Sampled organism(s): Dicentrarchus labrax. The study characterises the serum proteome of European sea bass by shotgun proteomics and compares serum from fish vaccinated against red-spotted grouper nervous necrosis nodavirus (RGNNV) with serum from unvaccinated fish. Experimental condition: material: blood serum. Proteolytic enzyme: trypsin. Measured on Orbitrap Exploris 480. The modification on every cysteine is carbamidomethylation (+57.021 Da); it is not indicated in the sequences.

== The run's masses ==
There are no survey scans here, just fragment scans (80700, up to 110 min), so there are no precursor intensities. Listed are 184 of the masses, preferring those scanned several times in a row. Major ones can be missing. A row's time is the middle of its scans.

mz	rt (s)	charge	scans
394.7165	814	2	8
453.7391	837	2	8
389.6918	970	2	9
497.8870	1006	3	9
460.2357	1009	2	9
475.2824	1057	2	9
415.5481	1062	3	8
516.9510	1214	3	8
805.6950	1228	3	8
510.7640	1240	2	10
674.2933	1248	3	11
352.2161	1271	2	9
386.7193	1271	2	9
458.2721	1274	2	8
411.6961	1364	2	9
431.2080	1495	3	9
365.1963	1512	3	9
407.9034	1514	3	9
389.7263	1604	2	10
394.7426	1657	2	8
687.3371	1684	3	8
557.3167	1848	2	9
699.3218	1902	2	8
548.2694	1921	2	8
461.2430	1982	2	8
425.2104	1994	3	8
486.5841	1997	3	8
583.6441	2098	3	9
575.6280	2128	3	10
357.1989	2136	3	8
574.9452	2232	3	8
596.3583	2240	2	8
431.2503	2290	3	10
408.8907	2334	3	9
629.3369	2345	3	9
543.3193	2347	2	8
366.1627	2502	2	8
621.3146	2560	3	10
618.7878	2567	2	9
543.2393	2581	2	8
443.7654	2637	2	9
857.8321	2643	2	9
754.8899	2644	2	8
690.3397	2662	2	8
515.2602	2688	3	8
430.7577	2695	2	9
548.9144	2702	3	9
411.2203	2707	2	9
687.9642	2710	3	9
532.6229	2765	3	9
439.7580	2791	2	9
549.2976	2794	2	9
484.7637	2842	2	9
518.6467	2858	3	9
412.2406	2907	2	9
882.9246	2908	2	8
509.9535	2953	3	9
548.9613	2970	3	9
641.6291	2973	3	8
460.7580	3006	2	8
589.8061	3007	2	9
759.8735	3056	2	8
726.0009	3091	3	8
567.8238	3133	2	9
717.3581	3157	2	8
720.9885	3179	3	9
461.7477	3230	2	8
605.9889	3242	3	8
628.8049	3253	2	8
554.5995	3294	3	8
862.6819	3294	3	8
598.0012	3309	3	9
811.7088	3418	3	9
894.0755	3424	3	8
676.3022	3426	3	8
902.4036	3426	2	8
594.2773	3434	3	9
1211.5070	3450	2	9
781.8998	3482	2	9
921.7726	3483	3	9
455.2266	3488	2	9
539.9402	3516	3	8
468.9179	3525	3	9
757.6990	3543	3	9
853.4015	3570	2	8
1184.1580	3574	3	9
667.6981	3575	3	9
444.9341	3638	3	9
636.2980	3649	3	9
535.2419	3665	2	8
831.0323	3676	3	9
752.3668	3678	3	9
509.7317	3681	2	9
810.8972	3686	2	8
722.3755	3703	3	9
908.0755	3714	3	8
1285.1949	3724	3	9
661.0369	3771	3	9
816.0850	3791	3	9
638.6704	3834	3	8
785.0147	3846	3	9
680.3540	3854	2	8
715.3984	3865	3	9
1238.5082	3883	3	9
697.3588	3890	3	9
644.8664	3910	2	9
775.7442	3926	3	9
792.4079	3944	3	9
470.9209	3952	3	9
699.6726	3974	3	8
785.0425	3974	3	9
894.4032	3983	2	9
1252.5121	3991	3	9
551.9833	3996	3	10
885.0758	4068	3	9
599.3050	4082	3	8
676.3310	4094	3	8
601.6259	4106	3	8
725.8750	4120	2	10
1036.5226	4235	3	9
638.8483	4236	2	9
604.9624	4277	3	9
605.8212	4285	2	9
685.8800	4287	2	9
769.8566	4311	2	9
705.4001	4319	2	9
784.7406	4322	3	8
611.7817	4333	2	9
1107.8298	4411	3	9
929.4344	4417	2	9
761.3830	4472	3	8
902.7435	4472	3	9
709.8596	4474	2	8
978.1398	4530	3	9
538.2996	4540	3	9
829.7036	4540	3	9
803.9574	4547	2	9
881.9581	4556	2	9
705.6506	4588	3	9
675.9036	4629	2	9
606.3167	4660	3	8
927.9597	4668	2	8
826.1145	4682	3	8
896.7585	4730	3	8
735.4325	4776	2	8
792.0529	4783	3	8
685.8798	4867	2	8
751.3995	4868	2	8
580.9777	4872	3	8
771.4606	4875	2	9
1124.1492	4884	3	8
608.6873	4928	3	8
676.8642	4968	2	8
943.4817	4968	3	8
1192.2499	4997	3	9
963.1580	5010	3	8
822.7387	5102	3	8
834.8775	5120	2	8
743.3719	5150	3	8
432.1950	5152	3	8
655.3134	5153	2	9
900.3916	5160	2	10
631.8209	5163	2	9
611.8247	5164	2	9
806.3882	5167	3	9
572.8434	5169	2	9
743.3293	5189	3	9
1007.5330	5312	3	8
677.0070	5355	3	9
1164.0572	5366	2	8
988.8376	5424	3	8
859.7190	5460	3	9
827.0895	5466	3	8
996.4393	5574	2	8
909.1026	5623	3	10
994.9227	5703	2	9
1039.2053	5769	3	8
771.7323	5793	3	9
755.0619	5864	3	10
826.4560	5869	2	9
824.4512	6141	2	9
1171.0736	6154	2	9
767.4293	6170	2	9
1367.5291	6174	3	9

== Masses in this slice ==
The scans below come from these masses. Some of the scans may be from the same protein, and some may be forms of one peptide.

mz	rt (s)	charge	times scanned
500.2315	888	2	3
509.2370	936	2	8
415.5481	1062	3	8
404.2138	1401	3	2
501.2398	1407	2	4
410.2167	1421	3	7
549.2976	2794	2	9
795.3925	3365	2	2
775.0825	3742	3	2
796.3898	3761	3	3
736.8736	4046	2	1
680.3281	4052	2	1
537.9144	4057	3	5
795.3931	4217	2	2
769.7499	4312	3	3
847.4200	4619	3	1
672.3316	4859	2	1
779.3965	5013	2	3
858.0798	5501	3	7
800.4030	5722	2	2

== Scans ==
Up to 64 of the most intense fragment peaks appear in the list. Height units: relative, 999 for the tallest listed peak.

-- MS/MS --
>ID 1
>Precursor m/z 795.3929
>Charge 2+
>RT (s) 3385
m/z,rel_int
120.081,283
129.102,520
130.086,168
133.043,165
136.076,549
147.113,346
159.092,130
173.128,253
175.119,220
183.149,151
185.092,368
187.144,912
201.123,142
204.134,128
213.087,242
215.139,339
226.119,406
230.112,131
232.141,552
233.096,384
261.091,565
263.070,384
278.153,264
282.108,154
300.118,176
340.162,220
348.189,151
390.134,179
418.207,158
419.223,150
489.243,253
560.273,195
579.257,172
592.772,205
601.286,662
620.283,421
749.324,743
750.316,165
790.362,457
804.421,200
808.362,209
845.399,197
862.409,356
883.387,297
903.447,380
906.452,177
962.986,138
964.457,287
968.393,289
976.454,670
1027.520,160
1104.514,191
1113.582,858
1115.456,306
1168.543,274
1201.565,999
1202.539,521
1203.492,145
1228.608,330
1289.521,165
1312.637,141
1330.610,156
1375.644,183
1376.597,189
Fragment ions: none made
Best hit: unknown

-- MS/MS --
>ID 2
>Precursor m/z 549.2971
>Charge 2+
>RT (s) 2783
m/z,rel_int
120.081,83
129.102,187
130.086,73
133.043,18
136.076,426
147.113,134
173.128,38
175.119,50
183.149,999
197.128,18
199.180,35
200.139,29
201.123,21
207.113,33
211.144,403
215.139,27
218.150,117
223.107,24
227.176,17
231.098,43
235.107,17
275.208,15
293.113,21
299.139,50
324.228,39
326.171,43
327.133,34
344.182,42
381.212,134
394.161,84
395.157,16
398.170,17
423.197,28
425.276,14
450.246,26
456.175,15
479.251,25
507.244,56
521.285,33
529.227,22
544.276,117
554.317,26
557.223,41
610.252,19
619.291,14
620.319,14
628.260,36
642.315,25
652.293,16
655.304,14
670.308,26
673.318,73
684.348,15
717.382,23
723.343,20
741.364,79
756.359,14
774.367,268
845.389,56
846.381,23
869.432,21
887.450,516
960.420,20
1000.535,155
Fragment ions:
  147.113 y1+
  218.150 y2+
  381.212 y3+
  544.276 y4+
  673.318 y5+
  774.367 y6+
  887.450 y7+
  1000.535 y8+
  211.144 b2+
  324.228 b3+
  425.276 b4+
  554.317 b5+
  717.382 b6+
  129.102 y1-H2O+
  130.086 y1-NH3+
  200.139 y2-H2O+
  201.123 y2-NH3+
  655.304 y5-H2O+
  756.359 y6-H2O+
  869.432 y7-H2O+
  183.149 a2+
  197.128 internal IT-H2O
  199.180 internal II-CO
  207.113 internal YA-CO
  215.139 internal IT
  227.176 internal II
  231.098 internal TE
  235.107 internal YA
  293.113 internal EY
  299.139 internal YY-CO
  326.171 internal ITE-H2O
  327.133 internal YY
  344.182 internal ITE
  394.161 internal TEY
  398.170 internal YYA
  456.175 internal EYY
  507.244 internal ITEY
  557.223 internal TEYY
  136.076 Y immonium
Best hit: PIITEYYAK, very high
From: Apolipoprotein A-I (LOC127362115, A0A8P4GDQ8)

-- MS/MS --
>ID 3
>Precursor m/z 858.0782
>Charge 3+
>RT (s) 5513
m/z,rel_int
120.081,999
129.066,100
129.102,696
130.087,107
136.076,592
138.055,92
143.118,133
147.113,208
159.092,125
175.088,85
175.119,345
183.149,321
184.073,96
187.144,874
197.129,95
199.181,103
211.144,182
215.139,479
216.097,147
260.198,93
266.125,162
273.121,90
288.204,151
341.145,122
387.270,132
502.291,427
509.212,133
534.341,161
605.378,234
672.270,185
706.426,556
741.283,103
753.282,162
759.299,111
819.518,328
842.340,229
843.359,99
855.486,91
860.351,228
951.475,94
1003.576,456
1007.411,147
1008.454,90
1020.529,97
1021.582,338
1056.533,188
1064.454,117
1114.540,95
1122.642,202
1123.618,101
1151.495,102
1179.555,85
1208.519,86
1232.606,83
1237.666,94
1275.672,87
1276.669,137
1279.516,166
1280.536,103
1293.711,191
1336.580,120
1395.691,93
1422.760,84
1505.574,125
Fragment ions:
  147.113 y1+
  260.198 y2+
  1232.606 y11+
  1056.533 y18++
  1179.555 y20++
  215.139 b2+
  129.102 y1-H2O+
  130.087 y1-NH3+
  197.129 b2-H2O+
  187.144 a2+
  136.076 Y immonium
Best hit: TLMDPIITEYYAKHTADM[Dioxidation]DALK, very low
From: Apolipoprotein A-I (LOC127362115, A0A8P4GDQ8), if the peptide is right

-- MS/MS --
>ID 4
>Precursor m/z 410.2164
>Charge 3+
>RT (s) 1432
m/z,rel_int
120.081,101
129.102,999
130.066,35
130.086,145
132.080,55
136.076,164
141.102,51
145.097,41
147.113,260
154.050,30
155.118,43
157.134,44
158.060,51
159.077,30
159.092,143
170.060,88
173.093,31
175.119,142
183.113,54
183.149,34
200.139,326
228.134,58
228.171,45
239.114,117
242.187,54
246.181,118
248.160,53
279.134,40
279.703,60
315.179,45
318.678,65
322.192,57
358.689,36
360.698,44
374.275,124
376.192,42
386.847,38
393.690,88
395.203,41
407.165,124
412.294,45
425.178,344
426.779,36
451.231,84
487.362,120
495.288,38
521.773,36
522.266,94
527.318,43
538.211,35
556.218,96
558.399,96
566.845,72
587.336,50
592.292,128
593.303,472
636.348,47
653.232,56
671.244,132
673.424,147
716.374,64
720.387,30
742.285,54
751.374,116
Fragment ions:
  147.113 y1+
  246.181 y2+
  374.275 y3+
  487.362 y4+
  558.399 y5+
  279.703 y5++
  673.424 y6+
  239.114 b2+
  425.178 b4+
  556.218 b5+
  671.244 b6+
  742.285 b7+
  129.102 y1-H2O+
  130.086 y1-NH3+
  228.171 y2-H2O+
  407.165 b4-H2O+
  538.211 b5-H2O+
  653.232 b6-H2O+
  412.294 internal ALKV
Best hit: HTADMDALKVK, very high
From: Apolipoprotein A-I (LOC127362115, A0A8P4GDQ8)

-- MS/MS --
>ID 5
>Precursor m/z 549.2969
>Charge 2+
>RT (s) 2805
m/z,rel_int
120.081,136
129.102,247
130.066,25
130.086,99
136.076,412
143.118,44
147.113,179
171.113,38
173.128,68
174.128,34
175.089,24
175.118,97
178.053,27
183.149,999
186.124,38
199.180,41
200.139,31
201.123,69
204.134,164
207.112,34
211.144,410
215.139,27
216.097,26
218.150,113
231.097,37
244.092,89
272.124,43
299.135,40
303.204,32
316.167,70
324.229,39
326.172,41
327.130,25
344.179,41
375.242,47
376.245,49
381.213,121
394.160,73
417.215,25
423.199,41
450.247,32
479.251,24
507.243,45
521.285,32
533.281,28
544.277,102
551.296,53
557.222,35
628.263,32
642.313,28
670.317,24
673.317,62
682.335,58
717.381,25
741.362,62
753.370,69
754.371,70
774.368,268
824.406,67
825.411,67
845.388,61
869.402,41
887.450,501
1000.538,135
Same precursor as scan 2 and at about the same time. The peaks in common include that scan's y1+, y2+, y3+, y4+, y5+, y6+, y7+ and y8+.
Fragment ions:
  147.113 y1+
  218.150 y2+
  381.213 y3+
  544.277 y4+
  673.317 y5+
  774.368 y6+
  887.450 y7+
  1000.538 y8+
  211.144 b2+
  324.229 b3+
  717.381 b6+
  129.102 y1-H2O+
  130.086 y1-NH3+
  200.139 y2-H2O+
  201.123 y2-NH3+
  183.149 a2+
  215.139 internal IT
  231.097 internal TE
  326.172 internal ITE-H2O
  344.179 internal ITE
  394.160 internal TEY
  507.243 internal ITEY
  557.222 internal TEYY
  136.076 Y immonium
Best hit: PIITEYYAK, very high
From: Apolipoprotein A-I (LOC127362115, A0A8P4GDQ8)

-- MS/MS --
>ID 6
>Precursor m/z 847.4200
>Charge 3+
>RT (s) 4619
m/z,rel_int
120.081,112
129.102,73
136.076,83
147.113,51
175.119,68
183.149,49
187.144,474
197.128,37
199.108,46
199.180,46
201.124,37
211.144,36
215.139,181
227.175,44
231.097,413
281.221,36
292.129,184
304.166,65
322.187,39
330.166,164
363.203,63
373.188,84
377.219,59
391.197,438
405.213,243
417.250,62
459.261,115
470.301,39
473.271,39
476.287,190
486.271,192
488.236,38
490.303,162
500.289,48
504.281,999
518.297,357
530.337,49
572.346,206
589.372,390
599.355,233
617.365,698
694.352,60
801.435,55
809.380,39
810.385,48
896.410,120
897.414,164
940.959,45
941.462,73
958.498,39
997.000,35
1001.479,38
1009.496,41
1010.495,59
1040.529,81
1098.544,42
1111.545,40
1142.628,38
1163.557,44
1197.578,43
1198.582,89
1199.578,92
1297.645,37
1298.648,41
Fragment ions:
  147.113 y1+
  1001.479 y9+
  1040.529 y18++
  1163.557 y20++
  215.139 b2+
  1197.578 b21++
  129.102 y1-H2O+
  373.188 y7-H2O++
  1111.545 y10-H2O+
  197.128 b2-H2O+
  187.144 a2+
  136.076 Y immonium
Best hit: TLMDPIITEYYAKHTADMDALK, low
From: Apolipoprotein A-I (LOC127362115, A0A8P4GDQ8), if the peptide is right

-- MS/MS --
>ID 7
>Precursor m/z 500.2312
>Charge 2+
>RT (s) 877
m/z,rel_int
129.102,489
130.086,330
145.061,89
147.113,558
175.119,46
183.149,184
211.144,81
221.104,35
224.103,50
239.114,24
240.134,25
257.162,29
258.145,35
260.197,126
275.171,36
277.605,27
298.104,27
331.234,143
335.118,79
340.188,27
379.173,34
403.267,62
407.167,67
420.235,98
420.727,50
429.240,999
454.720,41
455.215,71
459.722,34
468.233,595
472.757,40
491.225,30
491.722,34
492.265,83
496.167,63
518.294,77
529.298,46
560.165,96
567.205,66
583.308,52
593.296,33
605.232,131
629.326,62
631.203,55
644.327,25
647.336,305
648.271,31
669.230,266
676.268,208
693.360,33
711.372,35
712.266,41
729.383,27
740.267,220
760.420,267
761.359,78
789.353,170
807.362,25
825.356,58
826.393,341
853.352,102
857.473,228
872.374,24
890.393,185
Fragment ions: none made
Best hit: no confident match

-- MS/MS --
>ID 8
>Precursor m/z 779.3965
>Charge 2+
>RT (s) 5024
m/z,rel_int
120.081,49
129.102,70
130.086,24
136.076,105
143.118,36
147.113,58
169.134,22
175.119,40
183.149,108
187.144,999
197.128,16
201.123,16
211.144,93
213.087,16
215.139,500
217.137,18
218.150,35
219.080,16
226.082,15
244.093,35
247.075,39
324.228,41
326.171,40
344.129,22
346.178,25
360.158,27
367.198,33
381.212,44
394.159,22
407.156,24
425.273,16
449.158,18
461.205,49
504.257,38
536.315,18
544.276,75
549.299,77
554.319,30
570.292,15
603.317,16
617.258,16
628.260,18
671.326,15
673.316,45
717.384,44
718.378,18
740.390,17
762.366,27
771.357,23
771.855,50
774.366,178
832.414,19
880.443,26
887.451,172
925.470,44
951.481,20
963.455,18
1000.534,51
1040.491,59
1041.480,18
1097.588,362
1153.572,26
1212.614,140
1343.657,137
Against scan 2, this peptide measures about 460.20 Da heavier. Recurring here: scan 2's y1+, y2+, y3+, y4+, y5+, y6+, y7+ and y8+.
Fragment ions:
  147.113 y1+
  218.150 y2+
  381.212 y3+
  544.276 y4+
  673.316 y5+
  774.366 y6+
  887.451 y7+
  1000.534 y8+
  1097.588 y9+
  549.299 y9++
  1212.614 y10+
  1343.657 y11+
  215.139 b2+
  346.178 b3+
  461.205 b4+
  129.102 y1-H2O+
  130.086 y1-NH3+
  201.123 y2-NH3+
  197.128 b2-H2O+
  187.144 a2+
  183.149 internal PI-CO
  211.144 internal PI
  213.087 internal DP
  219.080 internal MD-CO
  247.075 internal MD
  324.228 internal PII
  326.171 internal DPI
  344.129 internal MDP
  360.158 internal LMD
  394.159 internal TEY
  425.273 internal PIIT
  554.319 internal PIITE
  717.384 internal PIITEY
  136.076 Y immonium
Best hit: TLMDPIITEYYAK, very high
From: Apolipoprotein A-I (LOC127362115, A0A8P4GDQ8)

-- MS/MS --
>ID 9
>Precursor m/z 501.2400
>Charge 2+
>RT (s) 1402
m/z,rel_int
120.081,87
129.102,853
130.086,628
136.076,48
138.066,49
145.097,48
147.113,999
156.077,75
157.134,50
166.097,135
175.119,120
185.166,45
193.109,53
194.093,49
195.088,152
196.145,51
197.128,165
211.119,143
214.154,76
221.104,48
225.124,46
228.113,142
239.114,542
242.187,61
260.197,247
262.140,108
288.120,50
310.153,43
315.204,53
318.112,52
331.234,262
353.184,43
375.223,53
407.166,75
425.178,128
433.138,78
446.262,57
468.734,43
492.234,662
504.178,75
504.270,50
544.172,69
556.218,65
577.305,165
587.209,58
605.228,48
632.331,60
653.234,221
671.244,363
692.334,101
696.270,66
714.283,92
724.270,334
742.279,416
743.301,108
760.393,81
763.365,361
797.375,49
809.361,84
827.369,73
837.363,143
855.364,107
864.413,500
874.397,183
Compared with scan 4, the neutral mass is about 227.16 Da lighter. The peaks in common include scan 4's b2+, b4+, b5+, b6+, b7+ and y1+. Moved by the same mass: scan 4's y4+ to 260.197 (y2+ here), y5+ to 331.234 (y3+ here), y6+ to 446.262 (y4+ here).
Fragment ions:
  147.113 y1+
  260.197 y2+
  331.234 y3+
  446.262 y4+
  577.305 y5+
  692.334 y6+
  763.365 y7+
  864.413 y8+
  239.114 b2+
  310.153 b3+
  425.178 b4+
  556.218 b5+
  671.244 b6+
  742.279 b7+
  855.364 b8+
  129.102 y1-H2O+
  130.086 y1-NH3+
  242.187 y2-H2O+
  221.104 b2-H2O+
  407.166 b4-H2O+
  653.234 b6-H2O+
  724.270 b7-H2O+
  837.363 b8-H2O+
  211.119 a2+
  714.283 a7+
  827.369 a8+
  492.234 prec-H2O++
  288.120 internal TAD
  318.112 internal ADM
  433.138 internal ADMD
Best hit: HTADMDALK, very high
From: Apolipoprotein A-I (LOC127362115, A0A8P4GDQ8)

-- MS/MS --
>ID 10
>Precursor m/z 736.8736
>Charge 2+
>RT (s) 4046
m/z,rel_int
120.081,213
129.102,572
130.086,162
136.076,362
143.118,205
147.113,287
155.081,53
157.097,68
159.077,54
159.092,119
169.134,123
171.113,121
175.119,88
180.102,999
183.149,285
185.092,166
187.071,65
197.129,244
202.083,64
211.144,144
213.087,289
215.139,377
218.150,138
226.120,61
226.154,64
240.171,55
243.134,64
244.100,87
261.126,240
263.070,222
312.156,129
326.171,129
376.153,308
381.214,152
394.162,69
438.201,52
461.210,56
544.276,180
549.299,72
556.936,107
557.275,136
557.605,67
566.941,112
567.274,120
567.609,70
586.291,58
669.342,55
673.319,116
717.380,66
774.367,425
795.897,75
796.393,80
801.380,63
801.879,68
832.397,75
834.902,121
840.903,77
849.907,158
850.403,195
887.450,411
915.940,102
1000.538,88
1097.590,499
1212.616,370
Against scan 8, this peptide measures about 85.05 Da lighter. The peaks in common include scan 8's y4+, y5+, y6+, y7+, y8+, y9+, y9++ and y10+. Moved by the same mass: scan 8's b3+ to 261.126 (b2+ here), b4+ to 376.153 (b3+ here).
Fragment ions:
  147.113 y1+
  218.150 y2+
  381.214 y3+
  544.276 y4+
  673.319 y5+
  774.367 y6+
  887.450 y7+
  1000.538 y8+
  1097.590 y9+
  549.299 y9++
  1212.616 y10+
  261.126 b2+
  376.153 b3+
  586.291 b5+
  129.102 y1-H2O+
  130.086 y1-NH3+
  197.129 b2-CH4SO+
  312.156 b3-CH4SO+
  326.171 internal DPI
  394.162 internal TEY
  717.380 internal PIITEY
  136.076 Y immonium
Best hit: LM[Oxidation]DPIITEYYAK, very high
From: Apolipoprotein A-I (LOC127362115, A0A8P4GDQ8)

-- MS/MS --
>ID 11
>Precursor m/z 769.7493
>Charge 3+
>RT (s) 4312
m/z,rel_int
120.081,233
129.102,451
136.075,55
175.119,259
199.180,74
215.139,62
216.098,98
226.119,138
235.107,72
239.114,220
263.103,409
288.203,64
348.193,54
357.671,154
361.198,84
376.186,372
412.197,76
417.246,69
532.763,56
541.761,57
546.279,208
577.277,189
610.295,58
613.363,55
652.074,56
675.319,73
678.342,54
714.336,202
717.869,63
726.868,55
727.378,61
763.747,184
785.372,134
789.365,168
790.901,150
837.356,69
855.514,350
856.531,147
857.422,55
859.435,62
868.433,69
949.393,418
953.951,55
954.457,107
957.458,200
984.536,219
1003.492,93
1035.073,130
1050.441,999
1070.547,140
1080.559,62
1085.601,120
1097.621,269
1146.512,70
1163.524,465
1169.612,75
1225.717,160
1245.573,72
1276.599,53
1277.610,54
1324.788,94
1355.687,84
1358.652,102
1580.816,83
Relative to scan 4, this peptide measures about 1078.60 Da heavier. The peaks in common include scan 4's b2+. Shifted by that mass: scan 4's y1+ to 1225.717 (y10+ here), y2+ to 1324.788 (y11+ here).
Fragment ions:
  175.119 y1+
  288.203 y2+
  417.246 y3+
  984.536 y8+
  1097.621 y9+
  1225.717 y10+
  613.363 y10++
  1324.788 y11+
  1035.073 y18++
  1085.601 y19++
  239.114 b2+
  541.761 b10++
  837.356 b8-H2O+
  532.763 b10-H2O++
  717.869 b13-H2O++
  763.747 prec-H2O+++
Best hit: HTADMDALKVKLEPIVEELR, very high
From: Apolipoprotein A-I (LOC127362115, A0A8P4GDQ8)
Probably mixed in: FDILTCNEGQWR [z=2] - b2+ 263.103, y2+ 361.198, b3+ 376.186, y4+ 546.279, y5+ 675.319, y6+ 789.365, y7+ 949.393, y8+ 1050.441, y9+ 1163.524

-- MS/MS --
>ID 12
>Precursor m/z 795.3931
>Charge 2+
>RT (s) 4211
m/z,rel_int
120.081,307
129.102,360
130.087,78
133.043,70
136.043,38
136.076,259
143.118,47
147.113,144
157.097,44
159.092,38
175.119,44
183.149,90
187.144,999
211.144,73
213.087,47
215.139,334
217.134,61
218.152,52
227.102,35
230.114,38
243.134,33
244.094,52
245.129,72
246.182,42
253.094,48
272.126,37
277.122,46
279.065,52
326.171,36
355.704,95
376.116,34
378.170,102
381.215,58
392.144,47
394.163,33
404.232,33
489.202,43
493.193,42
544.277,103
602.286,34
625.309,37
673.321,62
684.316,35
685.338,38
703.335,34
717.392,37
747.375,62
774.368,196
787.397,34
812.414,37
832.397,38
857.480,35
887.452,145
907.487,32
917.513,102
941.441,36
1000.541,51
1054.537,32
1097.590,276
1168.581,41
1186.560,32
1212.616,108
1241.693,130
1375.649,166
Compared with scan 8, this peptide measures about 31.99 Da heavier. Recurring here: that scan's y3+, y4+, y5+, y6+, y7+, y8+, y9+ and y10+. Moved by the same mass: that scan's b3+ to 378.170, b4+ to 493.193, y11+ to 1375.649.
Fragment ions:
  147.113 y1+
  218.152 y2+
  381.215 y3+
  544.277 y4+
  673.321 y5+
  774.368 y6+
  887.452 y7+
  1000.541 y8+
  1097.590 y9+
  1212.616 y10+
  1375.649 y11+
  215.139 b2+
  378.170 b3+
  493.193 b4+
  703.335 b6+
  129.102 y1-H2O+
  130.087 y1-NH3+
  187.144 a2+
  183.149 internal PI-CO
  211.144 internal PI
  213.087 internal DP
  277.122 internal LM[Dioxidation]
  279.065 internal M[Dioxidation]D
  326.171 internal DPI
  376.116 internal M[Dioxidation]DP
  394.163 internal TEY
  489.202 internal LM[Dioxidation]DP
  136.076 Y immonium
Best hit: TLM[Dioxidation]DPIITEYYAK, high
From: Apolipoprotein A-I (LOC127362115, A0A8P4GDQ8)

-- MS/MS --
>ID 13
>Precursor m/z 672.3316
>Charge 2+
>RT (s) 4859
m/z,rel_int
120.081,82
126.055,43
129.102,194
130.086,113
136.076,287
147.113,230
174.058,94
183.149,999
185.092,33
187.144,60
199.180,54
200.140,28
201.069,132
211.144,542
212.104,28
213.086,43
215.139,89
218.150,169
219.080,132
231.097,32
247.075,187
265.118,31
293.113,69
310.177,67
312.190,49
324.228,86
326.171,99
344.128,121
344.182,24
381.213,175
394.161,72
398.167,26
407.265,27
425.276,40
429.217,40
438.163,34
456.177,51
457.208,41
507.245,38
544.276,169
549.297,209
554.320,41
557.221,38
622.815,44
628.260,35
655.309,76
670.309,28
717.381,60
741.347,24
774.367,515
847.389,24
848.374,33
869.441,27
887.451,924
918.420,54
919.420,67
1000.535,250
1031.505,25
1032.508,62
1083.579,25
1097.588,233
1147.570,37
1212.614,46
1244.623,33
Compared with scan 8, the neutral mass is about 214.13 Da lighter. The peaks in common include that scan's y3+, y4+, y6+, y7+, y8+, y9+, y9++ and y10+. Moved by the same mass: that scan's b4+ to 247.075 (b2+ here).
Fragment ions:
  147.113 y1+
  218.150 y2+
  381.213 y3+
  544.276 y4+
  774.367 y6+
  887.451 y7+
  1000.535 y8+
  1097.588 y9+
  549.297 y9++
  1212.614 y10+
  247.075 b2+
  344.128 b3+
  457.208 b4+
  129.102 y1-H2O+
  130.086 y1-NH3+
  200.140 y2-H2O+
  655.309 y5-H2O+
  869.441 y7-H2O+
  219.080 a2+
  429.217 a4+
  183.149 internal PI-CO
  185.092 internal DP-CO
  187.144 internal IT-CO
  211.144 internal PI
  213.086 internal DP
  215.139 internal IT
  231.097 internal TE
  265.118 internal EY-CO
  293.113 internal EY
  324.228 internal PII
  326.171 internal DPI
  344.182 internal ITE
  394.161 internal TEY
  425.276 internal PIIT
  438.163 internal EYY-H2O
  456.177 internal EYY
  507.245 internal ITEY
  554.320 internal PIITE
  557.221 internal TEYY
  717.381 internal PIITEY
  136.076 Y immonium
Best hit: MDPIITEYYAK, very high
From: Apolipoprotein A-I (LOC127362115, A0A8P4GDQ8)

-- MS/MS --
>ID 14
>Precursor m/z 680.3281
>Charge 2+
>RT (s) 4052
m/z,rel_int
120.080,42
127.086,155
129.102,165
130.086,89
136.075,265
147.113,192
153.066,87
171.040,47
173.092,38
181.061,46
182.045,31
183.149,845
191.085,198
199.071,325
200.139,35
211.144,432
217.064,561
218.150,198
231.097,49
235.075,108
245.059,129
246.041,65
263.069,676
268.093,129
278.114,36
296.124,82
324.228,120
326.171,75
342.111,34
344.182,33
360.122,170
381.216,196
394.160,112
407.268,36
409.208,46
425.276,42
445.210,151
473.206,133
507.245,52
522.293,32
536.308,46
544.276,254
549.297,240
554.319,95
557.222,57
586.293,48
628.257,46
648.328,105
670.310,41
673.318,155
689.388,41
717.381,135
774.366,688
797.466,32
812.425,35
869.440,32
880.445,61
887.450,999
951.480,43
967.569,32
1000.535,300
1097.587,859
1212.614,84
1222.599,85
Against scan 13, the neutral mass is about 15.99 Da heavier. The peaks in common include scan 13's y3+, y4+, y6+, y7+, y8+, y9+, y9++ and y10+. Shifted by that mass: that scan's b2+ to 263.069, b3+ to 360.122, b4+ to 473.206.
Fragment ions:
  147.113 y1+
  218.150 y2+
  381.216 y3+
  544.276 y4+
  673.318 y5+
  774.366 y6+
  887.450 y7+
  1000.535 y8+
  1097.587 y9+
  549.297 y9++
  1212.614 y10+
  263.069 b2+
  360.122 b3+
  473.206 b4+
  586.293 b5+
  129.102 y1-H2O+
  130.086 y1-NH3+
  200.139 y2-H2O+
  869.440 y7-H2O+
  199.071 b2-CH4SO+
  245.059 b2-H2O+
  296.124 b3-CH4SO+
  342.111 b3-H2O+
  409.208 b4-CH4SO+
  522.293 b5-CH4SO+
  235.075 a2+
  445.210 a4+
  648.328 prec-CH4SO++
  183.149 internal PI-CO
  211.144 internal PI
  231.097 internal TE
  324.228 internal PII
  326.171 internal DPI
  344.182 internal ITE
  394.160 internal TEY
  425.276 internal PIIT
  507.245 internal ITEY
  554.319 internal PIITE
  557.222 internal TEYY
  717.381 internal PIITEY
  136.075 Y immonium
Best hit: M[Oxidation]DPIITEYYAK, very high
From: Apolipoprotein A-I (LOC127362115, A0A8P4GDQ8)

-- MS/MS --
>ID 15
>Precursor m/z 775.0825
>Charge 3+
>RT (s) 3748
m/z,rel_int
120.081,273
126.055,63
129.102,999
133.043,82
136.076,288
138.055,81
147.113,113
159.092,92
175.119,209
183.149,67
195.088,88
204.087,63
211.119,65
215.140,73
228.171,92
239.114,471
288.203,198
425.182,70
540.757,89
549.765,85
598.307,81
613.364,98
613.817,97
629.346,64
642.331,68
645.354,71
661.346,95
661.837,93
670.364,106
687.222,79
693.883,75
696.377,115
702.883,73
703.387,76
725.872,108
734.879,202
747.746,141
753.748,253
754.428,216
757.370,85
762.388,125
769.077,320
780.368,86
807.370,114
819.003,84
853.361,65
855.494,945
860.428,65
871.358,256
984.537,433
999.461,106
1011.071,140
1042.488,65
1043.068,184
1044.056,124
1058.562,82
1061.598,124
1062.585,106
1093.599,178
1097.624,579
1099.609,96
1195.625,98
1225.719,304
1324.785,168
Compared with scan 11, the neutral mass is about 16.00 Da heavier. Recurring here: scan 11's b2+, y1+, y2+, y8+, y9+, y10+, y10++ and y11+. Moved by the same mass, divided by the ion's charge: scan 11's b10++ to 549.765, y18++ to 1043.068, y19++ to 1093.599.
Fragment ions:
  175.119 y1+
  288.203 y2+
  645.354 y5+
  855.494 y7+
  984.537 y8+
  1097.624 y9+
  1225.719 y10+
  613.364 y10++
  1324.785 y11+
  819.003 y14++
  1043.068 y18++
  1093.599 y19++
  239.114 b2+
  425.182 b4+
  871.358 b8+
  999.461 b9+
  549.765 b10++
  613.817 b11++
  670.364 b12++
  734.879 b13++
  1011.071 y18-CH4SO++
  1061.598 y19-CH4SO++
  204.087 b4-H2O++
  853.361 b8-H2O+
  540.757 b10-H2O++
  661.346 b12-H2O++
  661.837 b12-NH3++
  725.872 b13-H2O++
  211.119 a2+
  753.748 prec-CH4SO+++
  769.077 prec-H2O+++
  228.171 internal KV
Best hit: HTADM[Oxidation]DALKVKLEPIVEELR, very high
From: Apolipoprotein A-I (LOC127362115, A0A8P4GDQ8)

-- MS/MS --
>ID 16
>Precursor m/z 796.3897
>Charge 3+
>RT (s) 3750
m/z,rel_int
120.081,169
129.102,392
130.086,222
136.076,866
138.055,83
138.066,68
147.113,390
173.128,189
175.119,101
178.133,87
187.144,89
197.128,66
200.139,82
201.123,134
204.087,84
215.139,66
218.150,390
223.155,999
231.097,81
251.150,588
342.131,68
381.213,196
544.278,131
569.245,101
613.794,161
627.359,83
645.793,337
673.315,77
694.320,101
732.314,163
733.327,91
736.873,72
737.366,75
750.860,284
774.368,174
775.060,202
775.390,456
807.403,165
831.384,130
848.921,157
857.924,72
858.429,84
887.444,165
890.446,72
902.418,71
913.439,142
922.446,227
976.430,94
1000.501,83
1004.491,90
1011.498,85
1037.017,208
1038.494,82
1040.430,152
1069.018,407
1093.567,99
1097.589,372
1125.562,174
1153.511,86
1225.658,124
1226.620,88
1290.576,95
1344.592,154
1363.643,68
Compared with scan 10, this peptide measures about 914.41 Da heavier. Shared peaks include scan 10's y1+, y2+, y3+, y4+, y5+, y6+, y7+ and y9+. Moved by the same mass: that scan's b3+ to 1290.576 (b10+ here).
Fragment ions:
  147.113 y1+
  218.150 y2+
  381.213 y3+
  544.278 y4+
  673.315 y5+
  774.368 y6+
  887.444 y7+
  1097.589 y9+
  736.873 y12++
  1011.498 y16++
  1069.018 y17++
  1125.562 y18++
  251.150 b2+
  1290.576 b10+
  645.793 b10++
  694.320 b11++
  750.860 b12++
  807.403 b13++
  857.924 b14++
  922.446 b15++
  129.102 y1-H2O+
  130.086 y1-NH3+
  200.139 y2-H2O+
  201.123 y2-NH3+
  1037.017 y17-CH4SO++
  848.921 b14-H2O++
  913.439 b15-H2O++
  223.155 a2+
  775.060 prec-CH4SO+++
  187.144 internal TL-CO
  197.128 internal TL-H2O
  215.139 internal TL
  231.097 internal TE
  136.076 Y immonium
  775.390 prec-CH4SO+++ isotope
  858.429 b14++ isotope
Best hit: HIDEYRTLM[Oxidation]DPIITEYYAK, very high
From: Apolipoprotein A-I (LOC127362115, A0A8P4GDQ8)

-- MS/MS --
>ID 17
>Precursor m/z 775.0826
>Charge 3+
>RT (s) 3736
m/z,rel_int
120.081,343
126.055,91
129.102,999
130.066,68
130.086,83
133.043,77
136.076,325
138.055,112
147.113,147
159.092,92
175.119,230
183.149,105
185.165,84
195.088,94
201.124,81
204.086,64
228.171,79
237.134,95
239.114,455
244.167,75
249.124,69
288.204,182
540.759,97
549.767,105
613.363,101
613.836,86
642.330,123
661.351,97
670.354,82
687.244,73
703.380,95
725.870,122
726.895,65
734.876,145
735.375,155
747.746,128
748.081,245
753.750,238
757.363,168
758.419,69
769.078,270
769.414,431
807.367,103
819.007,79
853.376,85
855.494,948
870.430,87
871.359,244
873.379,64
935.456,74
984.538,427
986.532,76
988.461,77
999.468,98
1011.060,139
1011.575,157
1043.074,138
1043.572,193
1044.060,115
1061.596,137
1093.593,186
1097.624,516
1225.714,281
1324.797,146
The same precursor as scan 15 and at about the same time. Shared peaks include scan 15's y8+, y9+, y10+, y10++, y11+, y14++, y18++ and y19++.
Fragment ions:
  175.119 y1+
  288.204 y2+
  855.494 y7+
  984.538 y8+
  1097.624 y9+
  1225.714 y10+
  613.363 y10++
  1324.797 y11+
  819.007 y14++
  1043.074 y18++
  1093.593 y19++
  239.114 b2+
  687.244 b6+
  871.359 b8+
  999.468 b9+
  549.767 b10++
  670.354 b12++
  734.876 b13++
  1061.596 y19-CH4SO++
  204.086 b4-H2O++
  807.367 b8-CH4SO+
  935.456 b9-CH4SO+
  540.759 b10-H2O++
  661.351 b12-H2O++
  725.870 b13-H2O++
  753.750 prec-CH4SO+++
  769.078 prec-H2O+++
  769.414 prec-NH3+++
  228.171 internal KV
  735.375 b13++ isotope
  1043.572 y18++ isotope
Best hit: HTADM[Oxidation]DALKVKLEPIVEELR, very high
From: Apolipoprotein A-I (LOC127362115, A0A8P4GDQ8)

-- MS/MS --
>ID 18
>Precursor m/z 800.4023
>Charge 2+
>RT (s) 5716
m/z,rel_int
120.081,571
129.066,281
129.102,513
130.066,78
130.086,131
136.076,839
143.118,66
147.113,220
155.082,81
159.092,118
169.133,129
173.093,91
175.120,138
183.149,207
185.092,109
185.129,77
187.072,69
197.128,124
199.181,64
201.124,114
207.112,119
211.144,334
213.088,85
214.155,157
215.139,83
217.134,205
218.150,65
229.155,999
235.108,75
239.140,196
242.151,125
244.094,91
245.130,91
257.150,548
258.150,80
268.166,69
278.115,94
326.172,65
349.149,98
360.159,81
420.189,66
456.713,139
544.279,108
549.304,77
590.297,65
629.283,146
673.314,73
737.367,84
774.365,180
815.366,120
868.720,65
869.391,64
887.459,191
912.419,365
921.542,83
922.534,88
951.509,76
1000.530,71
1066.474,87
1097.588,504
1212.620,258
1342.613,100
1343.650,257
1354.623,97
Against scan 8, the neutral mass is about 42.01 Da heavier. Recurring here: scan 8's y5+, y6+, y7+, y8+, y9+, y9++, y10+ and y11+. Moved by the same mass: scan 8's b2+ to 257.150.
Fragment ions:
  147.113 y1+
  218.150 y2+
  544.279 y4+
  673.314 y5+
  774.365 y6+
  887.459 y7+
  1000.530 y8+
  1097.588 y9+
  549.304 y9++
  1212.620 y10+
  1343.650 y11+
  257.150 b2+
  129.102 y1-H2O+
  130.086 y1-NH3+
  201.124 y2-NH3+
  239.140 b2-H2O+
  229.155 a2+
  183.149 internal PI-CO
  185.092 internal DP-CO
  197.128 internal IT-H2O
  207.112 internal YA-CO
  211.144 internal PI
  213.088 internal DP
  215.139 internal IT
  235.108 internal YA
  245.130 internal LM
  326.172 internal DPI
  360.159 internal LMD
  136.076 Y immonium
Best hit: [Acetyl]-TLMDPIITEYYAK, moderate
From: Apolipoprotein A-I (LOC127362115, A0A8P4GDQ8), if the peptide is right

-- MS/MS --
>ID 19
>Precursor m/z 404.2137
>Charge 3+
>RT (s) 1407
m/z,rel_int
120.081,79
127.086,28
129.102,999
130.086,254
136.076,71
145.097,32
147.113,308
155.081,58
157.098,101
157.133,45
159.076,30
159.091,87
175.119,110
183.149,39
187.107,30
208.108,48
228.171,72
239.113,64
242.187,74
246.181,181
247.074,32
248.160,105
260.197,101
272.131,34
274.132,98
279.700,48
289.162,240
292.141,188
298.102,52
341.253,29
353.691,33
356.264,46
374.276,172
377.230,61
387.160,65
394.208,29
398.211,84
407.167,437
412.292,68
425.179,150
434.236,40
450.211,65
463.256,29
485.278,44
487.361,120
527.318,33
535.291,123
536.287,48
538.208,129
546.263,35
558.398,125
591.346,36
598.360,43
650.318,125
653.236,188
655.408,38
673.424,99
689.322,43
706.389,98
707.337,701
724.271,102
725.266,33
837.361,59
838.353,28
Fragment ions: none made
Best hit: no confident match

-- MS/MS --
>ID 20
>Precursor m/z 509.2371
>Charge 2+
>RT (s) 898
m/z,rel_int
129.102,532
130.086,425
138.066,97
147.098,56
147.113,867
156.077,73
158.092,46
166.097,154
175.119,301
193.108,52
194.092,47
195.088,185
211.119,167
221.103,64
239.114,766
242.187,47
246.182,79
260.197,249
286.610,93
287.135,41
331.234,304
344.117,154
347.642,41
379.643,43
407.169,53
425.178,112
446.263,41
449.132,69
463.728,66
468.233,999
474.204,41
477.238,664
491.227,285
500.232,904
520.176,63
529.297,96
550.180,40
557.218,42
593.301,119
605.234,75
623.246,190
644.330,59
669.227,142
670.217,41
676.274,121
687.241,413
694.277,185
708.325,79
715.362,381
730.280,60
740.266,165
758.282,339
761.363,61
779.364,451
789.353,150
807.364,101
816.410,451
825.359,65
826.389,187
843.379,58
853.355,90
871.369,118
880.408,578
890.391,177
Against scan 9, this peptide measures about 15.99 Da heavier. Shared peaks include that scan's b2+, b4+, y1+, y2+, y3+ and y4+. Shifted by that mass: scan 9's b6+ to 687.241, b7+ to 758.282, b8+ to 871.369, y5+ to 593.301, y6+ to 708.325.
Fragment ions:
  147.113 y1+
  260.197 y2+
  331.234 y3+
  446.263 y4+
  593.301 y5+
  708.325 y6+
  779.364 y7+
  880.408 y8+
  239.114 b2+
  425.178 b4+
  286.610 b5++
  687.241 b6+
  758.282 b7+
  379.643 b7++
  871.369 b8+
  129.102 y1-H2O+
  130.086 y1-NH3+
  242.187 y2-H2O+
  529.297 y5-CH4SO+
  644.330 y6-CH4SO+
  715.362 y7-CH4SO+
  816.410 y8-CH4SO+
  221.103 b2-H2O+
  407.169 b4-H2O+
  623.246 b6-CH4SO+
  669.227 b6-H2O+
  694.277 b7-CH4SO+
  740.266 b7-H2O+
  807.364 b8-CH4SO+
  853.355 b8-H2O+
  211.119 a2+
  730.280 a7+
  477.238 prec-CH4SO++
  500.232 prec-H2O++
  449.132 internal ADM[Oxidation]D
Best hit: HTADM[Oxidation]DALK, very high
From: Apolipoprotein A-I (LOC127362115, A0A8P4GDQ8)

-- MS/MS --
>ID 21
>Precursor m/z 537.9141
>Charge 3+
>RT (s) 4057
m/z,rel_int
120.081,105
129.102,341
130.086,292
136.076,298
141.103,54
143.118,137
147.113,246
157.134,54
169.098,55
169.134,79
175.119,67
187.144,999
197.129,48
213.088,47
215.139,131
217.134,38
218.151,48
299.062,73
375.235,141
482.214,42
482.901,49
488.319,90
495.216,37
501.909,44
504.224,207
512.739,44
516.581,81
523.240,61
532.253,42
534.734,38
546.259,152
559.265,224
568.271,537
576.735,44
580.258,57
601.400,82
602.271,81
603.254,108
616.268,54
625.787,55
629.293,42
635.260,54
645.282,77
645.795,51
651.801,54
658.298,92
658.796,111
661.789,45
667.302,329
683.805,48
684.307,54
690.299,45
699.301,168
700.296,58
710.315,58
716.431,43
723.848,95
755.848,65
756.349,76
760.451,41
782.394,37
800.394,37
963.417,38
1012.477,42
Compared with scan 8, this peptide measures about 53.94 Da heavier. Recurring here: scan 8's b2+, y1+ and y2+.
Fragment ions:
  147.113 y1+
  218.151 y2+
  568.271 y9++
  625.787 y10++
  699.301 y11++
  755.848 y12++
  215.139 b2+
  129.102 y1-H2O+
  130.086 y1-NH3+
  559.265 y9-H2O++
  667.302 y11-CH4SO++
  690.299 y11-H2O++
  723.848 y12-CH4SO++
  197.129 b2-H2O+
  187.144 a2+
  516.581 prec-CH4SO+++
  213.088 internal DP
  495.216 internal IITE[Cation:Ca]
  136.076 Y immonium
  756.349 y12++ isotope
Best hit: TLM[Oxidation]DPIITEYYAK and a calcium ion in place of two protons (+37.947 Da), position not fixed by the fragments, high
From: Apolipoprotein A-I (LOC127362115, A0A8P4GDQ8)

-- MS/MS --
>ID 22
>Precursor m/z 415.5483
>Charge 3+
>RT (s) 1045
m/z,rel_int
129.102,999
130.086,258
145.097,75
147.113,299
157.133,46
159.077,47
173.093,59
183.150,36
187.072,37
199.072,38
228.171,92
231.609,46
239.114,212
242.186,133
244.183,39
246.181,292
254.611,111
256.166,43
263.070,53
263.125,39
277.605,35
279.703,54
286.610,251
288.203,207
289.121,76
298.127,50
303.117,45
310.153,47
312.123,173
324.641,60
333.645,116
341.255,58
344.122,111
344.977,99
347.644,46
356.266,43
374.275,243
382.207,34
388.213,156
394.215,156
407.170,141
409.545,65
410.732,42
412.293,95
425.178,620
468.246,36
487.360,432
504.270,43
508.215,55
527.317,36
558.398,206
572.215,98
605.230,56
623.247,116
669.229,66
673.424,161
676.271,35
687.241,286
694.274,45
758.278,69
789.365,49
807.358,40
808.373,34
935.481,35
Against scan 4, this peptide measures about 16.00 Da heavier. Shared peaks include scan 4's b4+, y1+, y2+, y3+, y4+, y5+, y5++ and y6+. Shifted by that mass: scan 4's b5+ to 572.215, b6+ to 687.241, b7+ to 758.278.
Fragment ions:
  147.113 y1+
  246.181 y2+
  374.275 y3+
  487.360 y4+
  244.183 y4++
  558.398 y5+
  279.703 y5++
  673.424 y6+
  410.732 y7++
  935.481 y8+
  468.246 y8++
  239.114 b2+
  310.153 b3+
  425.178 b4+
  572.215 b5+
  286.610 b5++
  687.241 b6+
  344.122 b6++
  758.278 b7+
  129.102 y1-H2O+
  130.086 y1-NH3+
  228.171 y2-H2O+
  356.266 y3-H2O+
  407.170 b4-H2O+
  508.215 b5-CH4SO+
  277.605 b5-H2O++
  623.247 b6-CH4SO+
  669.229 b6-H2O+
  694.274 b7-CH4SO+
  807.358 b8-CH4SO+
  394.215 prec-CH4SO+++
  409.545 prec-H2O+++
  145.097 internal TA-CO
  159.077 internal AD-CO
  173.093 internal TA
  187.072 internal AD
  242.186 internal LK
  263.070 internal DM[Oxidation]
  341.255 internal LKV
  412.293 internal ALKV
Best hit: HTADM[Oxidation]DALKVK, very high
From: Apolipoprotein A-I (LOC127362115, A0A8P4GDQ8)

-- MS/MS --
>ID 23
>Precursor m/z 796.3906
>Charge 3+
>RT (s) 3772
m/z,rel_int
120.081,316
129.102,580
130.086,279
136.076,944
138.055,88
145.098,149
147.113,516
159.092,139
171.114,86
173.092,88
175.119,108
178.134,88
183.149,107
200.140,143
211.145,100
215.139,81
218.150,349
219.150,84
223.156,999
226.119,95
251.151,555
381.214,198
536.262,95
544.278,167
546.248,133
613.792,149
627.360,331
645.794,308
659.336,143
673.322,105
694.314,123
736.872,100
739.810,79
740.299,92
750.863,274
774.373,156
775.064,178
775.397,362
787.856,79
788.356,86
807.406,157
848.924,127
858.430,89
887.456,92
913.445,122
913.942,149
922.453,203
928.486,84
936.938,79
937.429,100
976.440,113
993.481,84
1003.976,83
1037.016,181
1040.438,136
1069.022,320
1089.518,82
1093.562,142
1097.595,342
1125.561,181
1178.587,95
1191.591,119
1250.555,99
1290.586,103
The same precursor as scan 16 and at about the same time. Recurring here: scan 16's y4+, y5+, y6+, y7+, y9+, y12++, y17++ and y18++.
Fragment ions:
  147.113 y1+
  218.150 y2+
  381.214 y3+
  544.278 y4+
  673.322 y5+
  774.373 y6+
  887.456 y7+
  1097.595 y9+
  736.872 y12++
  1069.022 y17++
  1125.561 y18++
  251.151 b2+
  1290.586 b10+
  645.794 b10++
  694.314 b11++
  750.863 b12++
  807.406 b13++
  922.453 b15++
  1003.976 b16++
  129.102 y1-H2O+
  130.086 y1-NH3+
  200.140 y2-H2O+
  1037.016 y17-CH4SO++
  1093.562 y18-CH4SO++
  848.924 b14-H2O++
  913.445 b15-H2O++
  913.942 b15-NH3++
  223.156 a2+
  775.064 prec-CH4SO+++
  183.149 internal PI-CO
  211.145 internal PI
  215.139 internal TL
  136.076 Y immonium
  775.397 prec-CH4SO+++ isotope
Best hit: HIDEYRTLM[Oxidation]DPIITEYYAK, very high
From: Apolipoprotein A-I (LOC127362115, A0A8P4GDQ8)

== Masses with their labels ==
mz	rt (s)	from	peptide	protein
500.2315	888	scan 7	not assigned	-
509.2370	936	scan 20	HTADM[Oxidation]DALK	Apolipoprotein A-I (A0A8P4GDQ8)
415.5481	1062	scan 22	HTADM[Oxidation]DALKVK	Apolipoprotein A-I (A0A8P4GDQ8)
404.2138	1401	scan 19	not assigned	-
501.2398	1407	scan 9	HTADMDALK	Apolipoprotein A-I (A0A8P4GDQ8)
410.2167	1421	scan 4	HTADMDALKVK	Apolipoprotein A-I (A0A8P4GDQ8)
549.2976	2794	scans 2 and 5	PIITEYYAK	Apolipoprotein A-I (A0A8P4GDQ8)
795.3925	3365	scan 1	not assigned	-
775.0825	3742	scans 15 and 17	HTADM[Oxidation]DALKVKLEPIVEELR	Apolipoprotein A-I (A0A8P4GDQ8)
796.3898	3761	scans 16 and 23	HIDEYRTLM[Oxidation]DPIITEYYAK	Apolipoprotein A-I (A0A8P4GDQ8)
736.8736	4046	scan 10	LM[Oxidation]DPIITEYYAK	Apolipoprotein A-I (A0A8P4GDQ8)
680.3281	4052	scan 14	M[Oxidation]DPIITEYYAK	Apolipoprotein A-I (A0A8P4GDQ8)
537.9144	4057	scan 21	TLM[Oxidation]DPIITEYYAK + a calcium ion in place of two protons (+37.947 Da) (site open)	Apolipoprotein A-I (A0A8P4GDQ8)
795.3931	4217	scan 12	TLM[Dioxidation]DPIITEYYAK	Apolipoprotein A-I (A0A8P4GDQ8)
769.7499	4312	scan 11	HTADMDALKVKLEPIVEELR	Apolipoprotein A-I (A0A8P4GDQ8)
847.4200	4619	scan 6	TLMDPIITEYYAKHTADMDALK (uncertain)	Apolipoprotein A-I (A0A8P4GDQ8), if the peptide is right
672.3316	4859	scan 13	MDPIITEYYAK	Apolipoprotein A-I (A0A8P4GDQ8)
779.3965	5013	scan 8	TLMDPIITEYYAK	Apolipoprotein A-I (A0A8P4GDQ8)
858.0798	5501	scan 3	TLMDPIITEYYAKHTADM[Dioxidation]DALK (only a guess)	Apolipoprotein A-I (A0A8P4GDQ8), if the peptide is right
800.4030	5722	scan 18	[Acetyl]-TLMDPIITEYYAK (uncertain)	Apolipoprotein A-I (A0A8P4GDQ8), if the peptide is right

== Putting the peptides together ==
- Scans 2, 4, 5, 8, 9, 10, 11, 12, 13, 14, 15, 16, 17, 20, 21, 22 and 23: 8 peptides of Apolipoprotein A-I (LOC127362115, A0A8P4GDQ8). These scans cover residues 131-169 of its 263 residues. Scans 3, 6 and 18 may belong here too.